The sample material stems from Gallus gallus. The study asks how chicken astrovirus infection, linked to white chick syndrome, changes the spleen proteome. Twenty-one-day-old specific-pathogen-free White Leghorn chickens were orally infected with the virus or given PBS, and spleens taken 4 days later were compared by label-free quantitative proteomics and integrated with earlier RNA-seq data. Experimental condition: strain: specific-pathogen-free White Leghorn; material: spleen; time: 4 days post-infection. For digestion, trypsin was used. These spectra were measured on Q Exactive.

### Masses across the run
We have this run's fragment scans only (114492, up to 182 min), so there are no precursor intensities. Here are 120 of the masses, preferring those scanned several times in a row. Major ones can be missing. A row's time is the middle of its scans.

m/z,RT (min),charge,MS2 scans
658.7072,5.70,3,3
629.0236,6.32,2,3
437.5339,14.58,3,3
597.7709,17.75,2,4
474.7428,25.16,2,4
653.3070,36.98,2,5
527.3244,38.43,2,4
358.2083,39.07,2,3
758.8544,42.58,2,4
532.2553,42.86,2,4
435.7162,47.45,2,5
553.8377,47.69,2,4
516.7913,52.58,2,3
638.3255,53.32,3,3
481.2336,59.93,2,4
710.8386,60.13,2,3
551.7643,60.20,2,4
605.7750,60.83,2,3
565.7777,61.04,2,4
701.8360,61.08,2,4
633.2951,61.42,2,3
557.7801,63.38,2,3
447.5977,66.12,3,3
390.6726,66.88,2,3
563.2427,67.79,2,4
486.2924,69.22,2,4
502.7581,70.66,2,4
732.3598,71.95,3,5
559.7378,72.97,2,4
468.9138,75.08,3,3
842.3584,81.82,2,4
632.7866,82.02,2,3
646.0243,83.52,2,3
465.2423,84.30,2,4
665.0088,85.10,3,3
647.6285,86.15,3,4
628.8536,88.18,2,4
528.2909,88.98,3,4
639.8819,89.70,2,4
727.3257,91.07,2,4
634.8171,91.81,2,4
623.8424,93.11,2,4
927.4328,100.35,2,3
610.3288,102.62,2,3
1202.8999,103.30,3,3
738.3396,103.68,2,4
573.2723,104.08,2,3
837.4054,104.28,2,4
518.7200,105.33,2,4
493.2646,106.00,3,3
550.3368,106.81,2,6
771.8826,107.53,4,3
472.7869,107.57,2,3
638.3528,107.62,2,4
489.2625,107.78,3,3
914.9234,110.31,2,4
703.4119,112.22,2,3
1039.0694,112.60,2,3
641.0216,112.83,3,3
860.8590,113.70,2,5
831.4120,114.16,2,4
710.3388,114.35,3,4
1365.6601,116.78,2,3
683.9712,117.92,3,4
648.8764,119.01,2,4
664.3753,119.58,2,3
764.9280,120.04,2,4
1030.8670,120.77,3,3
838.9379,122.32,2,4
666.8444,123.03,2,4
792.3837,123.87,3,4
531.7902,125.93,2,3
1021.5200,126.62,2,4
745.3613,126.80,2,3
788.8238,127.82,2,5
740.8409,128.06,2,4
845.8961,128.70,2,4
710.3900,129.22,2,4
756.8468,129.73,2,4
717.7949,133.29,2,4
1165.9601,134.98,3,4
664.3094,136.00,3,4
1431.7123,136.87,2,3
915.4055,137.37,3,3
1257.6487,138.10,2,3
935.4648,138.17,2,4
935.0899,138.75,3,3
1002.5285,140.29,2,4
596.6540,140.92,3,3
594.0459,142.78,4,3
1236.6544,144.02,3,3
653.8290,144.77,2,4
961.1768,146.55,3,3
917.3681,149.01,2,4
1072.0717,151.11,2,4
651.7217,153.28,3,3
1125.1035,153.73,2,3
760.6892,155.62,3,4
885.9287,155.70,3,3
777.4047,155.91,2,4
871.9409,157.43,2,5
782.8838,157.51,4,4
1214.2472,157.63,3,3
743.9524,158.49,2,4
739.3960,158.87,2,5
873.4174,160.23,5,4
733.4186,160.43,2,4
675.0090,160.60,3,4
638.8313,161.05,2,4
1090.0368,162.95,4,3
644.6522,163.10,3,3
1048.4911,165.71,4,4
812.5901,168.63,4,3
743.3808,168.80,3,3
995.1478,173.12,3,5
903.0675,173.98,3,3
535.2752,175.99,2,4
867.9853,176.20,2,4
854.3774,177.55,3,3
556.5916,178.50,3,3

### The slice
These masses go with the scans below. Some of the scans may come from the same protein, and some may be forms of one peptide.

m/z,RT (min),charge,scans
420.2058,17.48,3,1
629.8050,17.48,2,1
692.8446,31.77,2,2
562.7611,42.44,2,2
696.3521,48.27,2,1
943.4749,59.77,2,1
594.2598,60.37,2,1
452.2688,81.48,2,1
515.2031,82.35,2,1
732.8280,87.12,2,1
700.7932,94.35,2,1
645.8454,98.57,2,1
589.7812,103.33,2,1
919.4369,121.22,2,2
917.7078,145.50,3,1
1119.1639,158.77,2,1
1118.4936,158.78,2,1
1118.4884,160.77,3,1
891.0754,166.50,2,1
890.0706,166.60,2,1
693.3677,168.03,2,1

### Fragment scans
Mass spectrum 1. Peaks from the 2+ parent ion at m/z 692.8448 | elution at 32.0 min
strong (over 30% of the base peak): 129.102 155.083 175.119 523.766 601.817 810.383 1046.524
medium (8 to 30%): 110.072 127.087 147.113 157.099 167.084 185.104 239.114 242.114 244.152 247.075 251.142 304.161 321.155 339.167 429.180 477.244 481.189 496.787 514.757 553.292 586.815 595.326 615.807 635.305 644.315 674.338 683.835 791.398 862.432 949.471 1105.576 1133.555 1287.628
Peak annotations: 127.09: a(2), 129.10: int VG-CO, 155.08: b(2), 157.10: int VG, 175.12: y(1), 242.11: int GPS, 321.16: b(4)-H2O, 339.17: b(4), 477.24: y(5), 514.76: y(11)-H2O^2, 523.77: y(11)^2, 615.81: y(13)^2, 644.32: y(14)^2, 683.84: prec-H2O^2, 791.40: y(8), 862.43: y(9), 949.47: y(10), 1046.52: y(11), 1133.56: y(12), 1287.63: y(14)
Matches:
1. PGPSPSATNVGTSGR (near certain)

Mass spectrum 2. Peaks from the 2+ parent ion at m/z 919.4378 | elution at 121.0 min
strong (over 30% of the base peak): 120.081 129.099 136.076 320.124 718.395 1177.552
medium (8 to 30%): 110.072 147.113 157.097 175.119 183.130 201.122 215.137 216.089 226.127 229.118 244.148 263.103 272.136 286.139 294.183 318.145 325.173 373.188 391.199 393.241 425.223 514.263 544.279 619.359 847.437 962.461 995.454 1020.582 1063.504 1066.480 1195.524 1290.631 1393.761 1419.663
Peak annotations: 120.08: Imm-F, 147.11: y(1), 157.10: int GV, 201.12: int VE-CO, 229.12: int VE, 263.10: b(2), 286.14: int GVE, 294.18: y(2), 320.12: b(3), 425.22: int PPMV, 718.40: y(6), 847.44: y(7), 962.46: y(8), 1063.50: y(9), 1177.55: y(10), 1290.63: y(11), 1419.66: y(12)
Matches:
1. FDGVELNTDEPPMVFK (near certain)

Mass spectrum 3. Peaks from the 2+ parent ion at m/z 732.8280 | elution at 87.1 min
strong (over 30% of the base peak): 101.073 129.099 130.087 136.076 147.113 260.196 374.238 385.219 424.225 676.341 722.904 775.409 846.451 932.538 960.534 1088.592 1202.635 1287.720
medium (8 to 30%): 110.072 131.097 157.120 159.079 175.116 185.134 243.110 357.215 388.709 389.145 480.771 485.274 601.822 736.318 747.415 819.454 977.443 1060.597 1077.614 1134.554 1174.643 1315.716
Peak annotations: 130.09: y(1)-NH3, 147.11: y(1), 159.08: b(2), 736.32: y(6), 977.44: y(8)
Matches:
1. ASDDVLQAMEEEK (very likely)

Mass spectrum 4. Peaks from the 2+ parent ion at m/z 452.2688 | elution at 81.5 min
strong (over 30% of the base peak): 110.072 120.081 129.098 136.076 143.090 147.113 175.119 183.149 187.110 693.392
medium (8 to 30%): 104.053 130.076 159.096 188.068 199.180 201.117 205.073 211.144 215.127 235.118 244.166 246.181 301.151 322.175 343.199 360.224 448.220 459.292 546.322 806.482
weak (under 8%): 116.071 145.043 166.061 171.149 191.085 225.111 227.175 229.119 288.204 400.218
Peak annotations: 120.08: Imm-F, 147.11: y(1), 183.15: a(2), 211.14: b(2), 246.18: y(2), 301.15: int SVN, 343.20: y(3)-NH3, 360.22: y(3), 400.22: int SVNV, 448.22: int FSVN, 459.29: y(4), 546.32: y(5), 693.39: y(6), 806.48: y(7)
Matches:
1. PLFSVNVK (near certain)

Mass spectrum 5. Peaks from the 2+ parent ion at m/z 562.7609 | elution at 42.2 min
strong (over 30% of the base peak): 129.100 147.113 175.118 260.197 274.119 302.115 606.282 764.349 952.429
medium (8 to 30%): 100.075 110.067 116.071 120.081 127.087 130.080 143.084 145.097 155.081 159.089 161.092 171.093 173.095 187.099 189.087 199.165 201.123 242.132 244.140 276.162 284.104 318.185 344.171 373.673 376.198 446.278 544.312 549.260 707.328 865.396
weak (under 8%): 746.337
Peak annotations: 145.10: a(2), 155.08: b(2)-H2O, 159.09: Imm-W, 175.12: y(1), 344.17: y(2)-NH3, 373.67: y(7)-H2O^2, 549.26: y(4), 606.28: y(5), 707.33: y(6), 746.34: y(7)-H2O, 764.35: y(7), 865.40: y(8), 952.43: y(9)
Matches:
1. ATSTGTGGMWR (near certain)

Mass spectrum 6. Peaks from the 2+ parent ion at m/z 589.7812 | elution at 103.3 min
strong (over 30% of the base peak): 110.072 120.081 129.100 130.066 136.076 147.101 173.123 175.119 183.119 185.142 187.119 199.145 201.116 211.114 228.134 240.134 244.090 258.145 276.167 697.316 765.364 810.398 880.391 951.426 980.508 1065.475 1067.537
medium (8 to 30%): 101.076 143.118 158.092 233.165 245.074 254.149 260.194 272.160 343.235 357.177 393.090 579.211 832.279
Peak annotations: 228.13: b(2), 260.19: y(2), 765.36: y(6), 880.39: y(7), 951.43: y(8), 1065.48: y(9)
Matches:
1. LNADC[Methylthio]QDLLK (very likely)

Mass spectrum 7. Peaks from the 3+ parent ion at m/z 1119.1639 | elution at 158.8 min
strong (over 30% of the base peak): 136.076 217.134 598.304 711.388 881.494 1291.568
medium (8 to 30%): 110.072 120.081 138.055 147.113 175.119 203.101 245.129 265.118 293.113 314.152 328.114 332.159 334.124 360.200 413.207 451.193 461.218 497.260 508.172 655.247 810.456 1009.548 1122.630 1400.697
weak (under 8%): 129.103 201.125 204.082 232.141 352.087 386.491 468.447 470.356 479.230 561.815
Peak annotations: 110.07: Imm-H, 120.08: Imm-F, 136.08: Imm-Y, 175.12: y(1), 217.13: int PF-CO, 232.14: y(2), 245.13: int PF, 265.12: a(2), 293.11: b(2), 314.15: int PFS-H2O, 328.11: int PDD, 332.16: int PFS, 360.20: y(3), 479.23: int PFSF, 497.26: y(4), 561.82: y(10)^2, 598.30: y(5), 711.39: y(6), 810.46: y(7), 881.49: y(8), 1009.55: y(9), 1122.63: y(10), 1291.57: y(23)^2
Matches:
1. YEPFSFPDDIGSNNC[Methylthio]GYYDLQAVLTHQGR as its M+3 isotope (very likely)

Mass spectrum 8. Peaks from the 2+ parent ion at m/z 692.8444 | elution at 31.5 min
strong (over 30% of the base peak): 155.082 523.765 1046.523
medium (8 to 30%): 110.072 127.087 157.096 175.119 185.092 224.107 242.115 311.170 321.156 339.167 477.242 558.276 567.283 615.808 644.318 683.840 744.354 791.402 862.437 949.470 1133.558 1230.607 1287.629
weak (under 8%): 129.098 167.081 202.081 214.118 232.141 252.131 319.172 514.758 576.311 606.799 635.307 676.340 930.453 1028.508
Same precursor as scan 1. The peaks in common include scan 1's y(9), y(10), y(11), y(11)^2, y(12), y(13)^2, y(14) and y(14)^2.
Peak annotations: 127.09: a(2), 155.08: b(2), 157.10: int VG, 167.08: int PS-H2O, 175.12: y(1), 185.09: int PS, 214.12: int NV, 232.14: y(2), 242.12: int GPS, 252.13: b(3), 311.17: a(4), 319.17: y(3), 321.16: b(4)-H2O, 339.17: b(4), 477.24: y(5), 514.76: y(11)-H2O^2, 523.77: y(11)^2, 558.28: y(12)-H2O^2, 567.28: y(12)^2, 576.31: y(6), 606.80: y(13)-H2O^2, 615.81: y(13)^2, 635.31: y(14)-H2O^2, 644.32: y(14)^2, 683.84: prec-H2O^2, 791.40: y(8), 862.44: y(9), 949.47: y(10), 1028.51: y(11)-H2O, 1046.52: y(11), 1133.56: y(12), 1230.61: y(13), 1287.63: y(14)
Matches:
1. PGPSPSATNVGTSGR (near certain)

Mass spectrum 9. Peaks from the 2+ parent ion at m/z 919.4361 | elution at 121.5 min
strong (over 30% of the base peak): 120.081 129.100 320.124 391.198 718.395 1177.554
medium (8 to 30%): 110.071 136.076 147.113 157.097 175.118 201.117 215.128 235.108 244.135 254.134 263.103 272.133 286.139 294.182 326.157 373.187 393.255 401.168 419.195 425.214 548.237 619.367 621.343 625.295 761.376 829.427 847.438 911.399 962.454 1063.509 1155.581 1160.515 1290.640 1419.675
The same precursor as scan 2. Recurring here: scan 2's y(1), y(2), y(6), y(7), y(9), y(10), y(11) and y(12).
Peak annotations: 120.08: Imm-F, 147.11: y(1), 157.10: int GV, 235.11: a(2), 263.10: b(2), 286.14: int GVE, 294.18: y(2), 320.12: b(3), 391.20: a(4), 393.26: y(3), 401.17: int DGVE, 419.20: b(4), 548.24: b(5), 621.34: y(5), 718.40: y(6), 829.43: y(7)-H2O, 847.44: y(7), 1063.51: y(9), 1177.55: y(10), 1290.64: y(11), 1419.68: y(12)
Matches:
1. FDGVELNTDEPPMVFK (near certain)

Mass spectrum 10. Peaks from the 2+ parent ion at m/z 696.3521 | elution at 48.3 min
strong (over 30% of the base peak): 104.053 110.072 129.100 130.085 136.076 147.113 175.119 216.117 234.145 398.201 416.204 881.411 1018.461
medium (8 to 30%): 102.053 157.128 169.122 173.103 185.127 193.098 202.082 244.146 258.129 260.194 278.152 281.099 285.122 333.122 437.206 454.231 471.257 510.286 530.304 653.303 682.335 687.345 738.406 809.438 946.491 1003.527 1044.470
Peak annotations: 110.07: Imm-H, 130.09: y(1)-NH3, 136.08: Imm-Y, 147.11: y(1), 185.13: int AL, 234.15: y(2), 510.29: y(4), 653.30: b(7), 687.35: prec-NH3^2, 738.41: y(6), 809.44: y(7), 881.41: b(9), 946.49: y(8), 1003.53: y(9), 1044.47: b(10)
Matches:
1. ATNTGHALDYISK as its M+1 isotope (near certain)

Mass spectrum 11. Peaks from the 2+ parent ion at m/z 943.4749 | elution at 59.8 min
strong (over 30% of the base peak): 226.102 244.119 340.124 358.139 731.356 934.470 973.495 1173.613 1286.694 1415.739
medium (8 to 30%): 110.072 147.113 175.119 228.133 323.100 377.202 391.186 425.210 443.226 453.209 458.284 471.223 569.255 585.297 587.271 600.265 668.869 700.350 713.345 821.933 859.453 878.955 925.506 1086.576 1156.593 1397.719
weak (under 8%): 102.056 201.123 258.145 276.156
Peak annotations: 102.06: a(1), 147.11: y(1), 201.12: int IS, 228.13: int NL, 258.15: y(2)-H2O, 276.16: y(2), 340.12: b(3)-H2O, 358.14: b(3), 377.20: y(3), 443.23: a(4), 453.21: b(4)-H2O, 471.22: b(4), 600.27: b(5), 713.35: b(6), 731.36: y(6), 821.93: y(14)^2, 859.45: y(7), 878.96: y(15)^2, 934.47: prec-H2O^2, 973.50: y(8), 1086.58: y(9), 1156.59: y(10)-NH3, 1173.61: y(10), 1286.69: y(11), 1397.72: y(12)-H2O, 1415.74: y(12)
Matches:
1. ENNLEISLNKPQETEK (near certain)

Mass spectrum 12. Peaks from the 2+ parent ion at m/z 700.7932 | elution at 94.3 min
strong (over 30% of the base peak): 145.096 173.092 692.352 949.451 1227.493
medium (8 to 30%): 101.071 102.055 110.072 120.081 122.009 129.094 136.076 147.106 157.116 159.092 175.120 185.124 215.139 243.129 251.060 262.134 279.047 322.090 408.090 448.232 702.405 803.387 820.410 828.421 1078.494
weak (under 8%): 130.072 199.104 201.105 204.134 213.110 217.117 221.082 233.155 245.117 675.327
Peak annotations: 101.07: Imm-Q, 102.06: Imm-E, 120.08: Imm-F, 145.10: a(2), 159.09: Imm-W, 173.09: b(2), 175.12: y(1), 279.05: int C[Methylthio]E, 322.09: b(3), 408.09: int C[Methylthio]EE, 448.23: y(3), 675.33: y(5)-NH3, 692.35: y(5), 803.39: y(6)-NH3, 820.41: y(6), 949.45: y(7), 1078.49: y(8), 1227.49: y(9)
Matches:
1. TAC[Methylthio]EEQPFWSR as its M+1 isotope (near certain)

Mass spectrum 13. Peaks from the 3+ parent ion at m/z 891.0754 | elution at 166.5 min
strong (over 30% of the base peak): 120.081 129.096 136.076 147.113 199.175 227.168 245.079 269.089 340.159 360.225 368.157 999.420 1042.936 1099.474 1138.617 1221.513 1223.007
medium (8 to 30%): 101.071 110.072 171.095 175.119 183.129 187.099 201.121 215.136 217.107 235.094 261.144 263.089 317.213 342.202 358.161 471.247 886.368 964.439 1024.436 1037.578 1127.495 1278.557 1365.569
Peak annotations: 147.11: y(1), 342.20: b(3), 358.16: int LDE, 360.23: y(4), 471.25: b(4), 999.42: y(18)^2, 1024.44: y(10), 1042.94: y(19)^2, 1099.47: y(20)^2, 1221.51: y(22)^2, 1365.57: y(13)
Matches:
1. ILDELSLDC[Methylthio]VRPEDC[Methylthio]PVC[Methylthio]AVGGVK as its M+3 isotope (very likely)

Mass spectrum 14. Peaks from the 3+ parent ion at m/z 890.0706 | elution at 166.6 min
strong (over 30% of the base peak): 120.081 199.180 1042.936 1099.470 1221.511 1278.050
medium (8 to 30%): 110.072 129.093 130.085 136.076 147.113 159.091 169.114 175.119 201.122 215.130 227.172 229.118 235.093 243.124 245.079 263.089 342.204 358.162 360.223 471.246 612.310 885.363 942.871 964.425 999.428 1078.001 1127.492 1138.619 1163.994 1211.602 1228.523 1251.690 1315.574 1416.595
Peak annotations: 130.09: y(1)-NH3, 147.11: y(1), 199.18: a(2), 201.12: int LS, 227.17: b(2), 229.12: int LD, 342.20: b(3), 358.16: int LDE, 360.22: y(4), 471.25: b(4), 885.36: y(16)^2, 942.87: y(17)^2, 999.43: y(18)^2, 1042.94: y(19)^2, 1099.47: y(20)^2, 1163.99: y(21)^2, 1221.51: y(22)^2, 1278.05: y(23)^2
Matches:
1. ILDELSLDC[Methylthio]VRPEDC[Methylthio]PVC[Methylthio]AVGGVK (very likely)

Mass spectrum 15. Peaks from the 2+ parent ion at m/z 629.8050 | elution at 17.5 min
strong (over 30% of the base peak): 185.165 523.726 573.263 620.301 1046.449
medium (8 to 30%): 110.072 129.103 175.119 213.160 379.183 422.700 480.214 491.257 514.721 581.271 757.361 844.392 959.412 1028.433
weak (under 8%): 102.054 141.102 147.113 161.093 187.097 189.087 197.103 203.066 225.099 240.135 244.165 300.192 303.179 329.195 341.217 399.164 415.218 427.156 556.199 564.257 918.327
Peak annotations: 102.05: Imm-E, 110.07: Imm-H, 161.09: int ST-CO, 175.12: y(1), 185.17: a(2), 189.09: int ST, 197.10: int SH-CO, 203.07: int SD, 213.16: b(2), 225.10: int SH, 300.19: b(3), 303.18: y(2), 379.18: y(6)^2, 415.22: b(4), 422.70: y(7)^2, 427.16: int SDSH, 480.21: y(8)^2, 491.26: y(4), 514.72: y(9)-H2O^2, 523.73: y(9)^2, 564.26: y(10)-H2O^2, 573.26: y(10)^2, 620.30: y(5), 757.36: y(6), 844.39: y(7), 959.41: y(8), 1028.43: y(9)-H2O, 1046.45: y(9)
Matches:
1. LVSDSHESTQR (near certain)

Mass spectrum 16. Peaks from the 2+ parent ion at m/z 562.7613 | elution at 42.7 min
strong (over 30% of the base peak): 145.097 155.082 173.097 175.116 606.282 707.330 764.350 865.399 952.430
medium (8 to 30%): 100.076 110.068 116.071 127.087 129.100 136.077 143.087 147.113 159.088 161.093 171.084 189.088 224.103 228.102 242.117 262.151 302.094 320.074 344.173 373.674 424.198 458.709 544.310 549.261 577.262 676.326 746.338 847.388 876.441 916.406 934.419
The same precursor as scan 5. The peaks in common include scan 5's y(4), y(5), y(6), y(7), y(8) and y(9).
Peak annotations: 145.10: a(2), 155.08: b(2)-H2O, 161.09: int TS-CO, 189.09: int TS, 242.12: b(3)-H2O, 344.17: y(2)-NH3, 373.67: y(7)-H2O^2, 424.20: y(8)-H2O^2, 549.26: y(4), 606.28: y(5), 707.33: y(6), 746.34: y(7)-H2O, 764.35: y(7), 847.39: y(8)-H2O, 865.40: y(8), 934.42: y(9)-H2O, 952.43: y(9)
Matches:
1. ATSTGTGGMWR (near certain)

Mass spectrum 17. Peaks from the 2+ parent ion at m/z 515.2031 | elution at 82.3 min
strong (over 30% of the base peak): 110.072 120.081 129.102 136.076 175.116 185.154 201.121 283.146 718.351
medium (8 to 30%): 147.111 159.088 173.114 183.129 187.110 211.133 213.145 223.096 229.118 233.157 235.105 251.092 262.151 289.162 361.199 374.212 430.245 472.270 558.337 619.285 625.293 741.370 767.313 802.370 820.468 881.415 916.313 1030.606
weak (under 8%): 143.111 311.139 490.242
Peak annotations: 175.12: y(1), 289.16: y(2), 767.31: y(6), 916.31: y(7)
Matches:
1. IC[Methylthio]TC[Methylthio]LDNR (very likely)

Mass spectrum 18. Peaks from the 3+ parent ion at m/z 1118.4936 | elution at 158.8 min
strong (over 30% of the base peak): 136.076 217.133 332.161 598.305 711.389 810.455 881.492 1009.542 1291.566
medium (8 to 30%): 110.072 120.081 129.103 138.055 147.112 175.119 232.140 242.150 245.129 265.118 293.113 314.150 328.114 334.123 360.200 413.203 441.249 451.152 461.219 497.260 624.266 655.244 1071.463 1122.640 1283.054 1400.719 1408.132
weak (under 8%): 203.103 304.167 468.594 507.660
Peak annotations: 110.07: Imm-H, 120.08: Imm-F, 136.08: Imm-Y, 175.12: y(1), 217.13: int PF-CO, 232.14: y(2), 242.15: int LQ, 245.13: int PF, 265.12: a(2), 293.11: b(2), 314.15: int PFS-H2O, 328.11: int PDD, 332.16: int PFS, 360.20: y(3), 441.25: y(8)^2, 497.26: y(4), 598.31: y(5), 624.27: b(5), 711.39: y(6), 810.46: y(7), 881.49: y(8), 1009.54: y(9), 1071.46: y(19)^2, 1122.64: y(10), 1283.05: y(23)-NH3^2, 1291.57: y(23)^2, 1400.72: y(12)
Matches:
1. YEPFSFPDDIGSNNC[Methylthio]GYYDLQAVLTHQGR as its M+1 isotope (near certain)

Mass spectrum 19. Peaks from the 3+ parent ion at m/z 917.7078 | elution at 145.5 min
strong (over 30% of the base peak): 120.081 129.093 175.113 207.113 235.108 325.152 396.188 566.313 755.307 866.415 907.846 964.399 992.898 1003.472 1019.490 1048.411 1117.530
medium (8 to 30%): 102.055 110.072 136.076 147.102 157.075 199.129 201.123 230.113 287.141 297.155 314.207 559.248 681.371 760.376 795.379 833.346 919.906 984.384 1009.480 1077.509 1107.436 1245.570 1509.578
Peak annotations: 102.06: Imm-E, 110.07: Imm-H, 120.08: Imm-F, 207.11: a(2), 230.11: int TQ, 235.11: b(2), 566.31: y(4), 755.31: y(12)^2, 795.38: y(6), 833.35: y(14)^2, 866.42: y(7), 907.85: y(15)^2, 964.40: y(16)^2, 984.38: y(17)-NH3^2, 992.90: y(17)^2, 1003.47: y(8), 1048.41: y(18)-NH3^2, 1107.44: y(19)^2, 1117.53: y(9), 1245.57: y(10), 1509.58: y(12)
Matches:
1. SFSSETQGLC[Methylthio]GVC[Methylthio]DQNHANDFMLR (near certain)

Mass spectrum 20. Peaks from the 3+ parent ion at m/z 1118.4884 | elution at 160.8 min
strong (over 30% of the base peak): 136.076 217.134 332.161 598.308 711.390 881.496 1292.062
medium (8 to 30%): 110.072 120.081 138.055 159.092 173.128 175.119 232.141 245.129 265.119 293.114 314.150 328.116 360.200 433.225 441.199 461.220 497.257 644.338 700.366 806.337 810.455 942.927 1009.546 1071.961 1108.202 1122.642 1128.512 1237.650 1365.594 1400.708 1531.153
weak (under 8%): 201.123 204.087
Peak annotations: 110.07: Imm-H, 120.08: Imm-F, 136.08: Imm-Y, 175.12: y(1), 217.13: int PF-CO, 232.14: y(2), 245.13: int PF, 265.12: a(2), 293.11: b(2), 314.15: int PFS-H2O, 328.12: int PDD, 332.16: int PFS, 360.20: y(3), 441.20: int PDDI, 497.26: y(4), 598.31: y(5), 711.39: y(6), 810.46: y(7), 881.50: y(8), 942.93: y(16)^2, 1009.55: y(9), 1071.96: y(19)^2, 1122.64: y(10), 1128.51: y(20)^2, 1237.65: y(11), 1292.06: y(23)^2, 1365.59: y(24)^2, 1400.71: y(12), 1531.15: y(27)^2
Matches:
1. YEPFSFPDDIGSNN[Deamidated]C[Methylthio]GYYDLQAVLTHQGR (likely)
2. YEPFSFPDDIGSN[Deamidated]NC[Methylthio]GYYDLQAVLTHQGR (long shot)
The peaks do not settle the modification site.

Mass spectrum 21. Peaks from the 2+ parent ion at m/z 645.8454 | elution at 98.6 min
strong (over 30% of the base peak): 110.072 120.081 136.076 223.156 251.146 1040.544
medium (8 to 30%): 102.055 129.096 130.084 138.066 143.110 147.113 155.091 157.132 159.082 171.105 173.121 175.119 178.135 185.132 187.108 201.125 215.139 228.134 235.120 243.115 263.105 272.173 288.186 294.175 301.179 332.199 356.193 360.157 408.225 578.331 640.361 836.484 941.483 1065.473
Peak annotations: 110.07: Imm-H, 120.08: Imm-F, 147.11: y(1), 201.13: int VT, 223.16: a(2), 228.13: int LN, 263.11: int FD, 408.23: y(3), 578.33: y(5), 941.48: y(8), 1040.54: y(9)
Matches:
1. HIVTFDGLNFK (near certain)

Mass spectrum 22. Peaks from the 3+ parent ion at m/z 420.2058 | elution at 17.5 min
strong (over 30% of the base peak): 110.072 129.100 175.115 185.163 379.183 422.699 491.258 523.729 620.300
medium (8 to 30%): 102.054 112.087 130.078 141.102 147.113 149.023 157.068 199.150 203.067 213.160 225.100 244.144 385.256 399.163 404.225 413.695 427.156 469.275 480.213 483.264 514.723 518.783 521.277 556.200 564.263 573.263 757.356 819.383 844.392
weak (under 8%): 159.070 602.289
The same neutral mass as scan 15, at another charge and at about the same time. Recurring here: that scan's y(5), y(6), y(6)^2, y(7), y(7)^2, y(8)^2, y(9)^2 and y(10)^2.
Peak annotations: 102.05: Imm-E, 110.07: Imm-H, 112.09: Imm-R-NH3, 185.16: a(2), 203.07: int SD, 213.16: b(2), 225.10: int SH, 379.18: y(6)^2, 404.23: y(3), 413.70: y(7)-H2O^2, 422.70: y(7)^2, 427.16: int SDSH, 480.21: y(8)^2, 491.26: y(4), 514.72: y(9)-H2O^2, 523.73: y(9)^2, 564.26: y(10)-H2O^2, 573.26: y(10)^2, 602.29: y(5)-H2O, 620.30: y(5), 757.36: y(6), 844.39: y(7)
Matches:
1. LVSDSHESTQR (near certain)

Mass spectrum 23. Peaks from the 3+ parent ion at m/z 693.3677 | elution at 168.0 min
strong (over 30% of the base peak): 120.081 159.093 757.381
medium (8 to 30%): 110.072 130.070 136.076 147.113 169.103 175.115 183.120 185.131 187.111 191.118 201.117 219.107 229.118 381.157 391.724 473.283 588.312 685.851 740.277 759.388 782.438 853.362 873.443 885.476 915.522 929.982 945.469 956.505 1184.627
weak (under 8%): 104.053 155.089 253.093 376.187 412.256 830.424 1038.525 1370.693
Peak annotations: no assignments
Matches: none found

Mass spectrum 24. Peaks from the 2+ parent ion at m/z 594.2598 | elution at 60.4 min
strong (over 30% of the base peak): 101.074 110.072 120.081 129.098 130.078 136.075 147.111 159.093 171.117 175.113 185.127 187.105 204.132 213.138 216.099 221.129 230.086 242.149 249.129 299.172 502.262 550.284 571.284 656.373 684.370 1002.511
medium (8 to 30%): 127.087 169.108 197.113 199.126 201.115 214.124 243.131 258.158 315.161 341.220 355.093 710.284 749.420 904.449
Peak annotations: 136.08: Imm-Y, 147.11: y(1), 315.16: b(3), 710.28: y(6)
Matches:
1. VNTYC[Methylthio]ADVEK (very likely)

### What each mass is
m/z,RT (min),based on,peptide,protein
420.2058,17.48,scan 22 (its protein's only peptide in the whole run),LVSDSHESTQR,PSME4 (rests on one peptide)
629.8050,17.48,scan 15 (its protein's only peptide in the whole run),LVSDSHESTQR,PSME4 (rests on one peptide)
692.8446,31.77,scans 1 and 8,PGPSPSATNVGTSGR,SEC61B
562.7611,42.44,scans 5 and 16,ATSTGTGGMWR,SEC61B
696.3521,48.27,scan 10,ATNTGHALDYISK as its M+1 isotope,VWF
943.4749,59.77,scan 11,ENNLEISLNKPQETEK,VWF
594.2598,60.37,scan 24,VNTYC[Methylthio]ADVEK,VWF
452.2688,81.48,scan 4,PLFSVNVK,USP14
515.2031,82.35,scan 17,IC[Methylthio]TC[Methylthio]LDNR,VWF
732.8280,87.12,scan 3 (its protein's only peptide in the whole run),ASDDVLQAMEEEK,METTL16 (rests on one peptide)
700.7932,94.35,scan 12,TAC[Methylthio]EEQPFWSR as its M+1 isotope,VWF
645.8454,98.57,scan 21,HIVTFDGLNFK,VWF
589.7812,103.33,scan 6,LNADC[Methylthio]QDLLK,VWF
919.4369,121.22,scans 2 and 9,FDGVELNTDEPPMVFK,USP14
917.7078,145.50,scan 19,SFSSETQGLC[Methylthio]GVC[Methylthio]DQNHANDFMLR,VWF
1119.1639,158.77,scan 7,YEPFSFPDDIGSNNC[Methylthio]GYYDLQAVLTHQGR as its M+3 isotope,USP14
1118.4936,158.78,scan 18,YEPFSFPDDIGSNNC[Methylthio]GYYDLQAVLTHQGR as its M+1 isotope,USP14
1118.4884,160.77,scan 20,YEPFSFPDDIGSNN[Deamidated]C[Methylthio]GYYDLQAVLTHQGR (site uncertain),USP14
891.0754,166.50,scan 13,ILDELSLDC[Methylthio]VRPEDC[Methylthio]PVC[Methylthio]AVGGVK as its M+3 isotope,VWF
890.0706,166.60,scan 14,ILDELSLDC[Methylthio]VRPEDC[Methylthio]PVC[Methylthio]AVGGVK,VWF
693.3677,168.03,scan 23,unknown,-

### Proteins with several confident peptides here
- Scans 1, 5, 8 and 16: 2 peptides of Sec61 translocon beta subunit (SEC61B, A0A8V0Y175). These scans cover residues 33-47 and 78-88 of its 127 residues.
- Scans 2, 4, 7, 9, 18 and 20: 3 peptides of Ubiquitin carboxyl-terminal hydrolase (USP14, A0A8V0XIY1). These scans cover residues 2-9, 15-30 and 388-416 of its 481 residues.
- Scans 6, 10, 11, 12, 13, 14, 17, 19, 21 and 24: 9 peptides of von Willebrand factor (VWF, F5XVB5). These scans cover residues 552-561, 1024-1033, 1181-1204, 1562-1574, 1721-1736, 1941-1951, 2060-2083, 2266-2273 and 2483-2493 of its 2800 residues.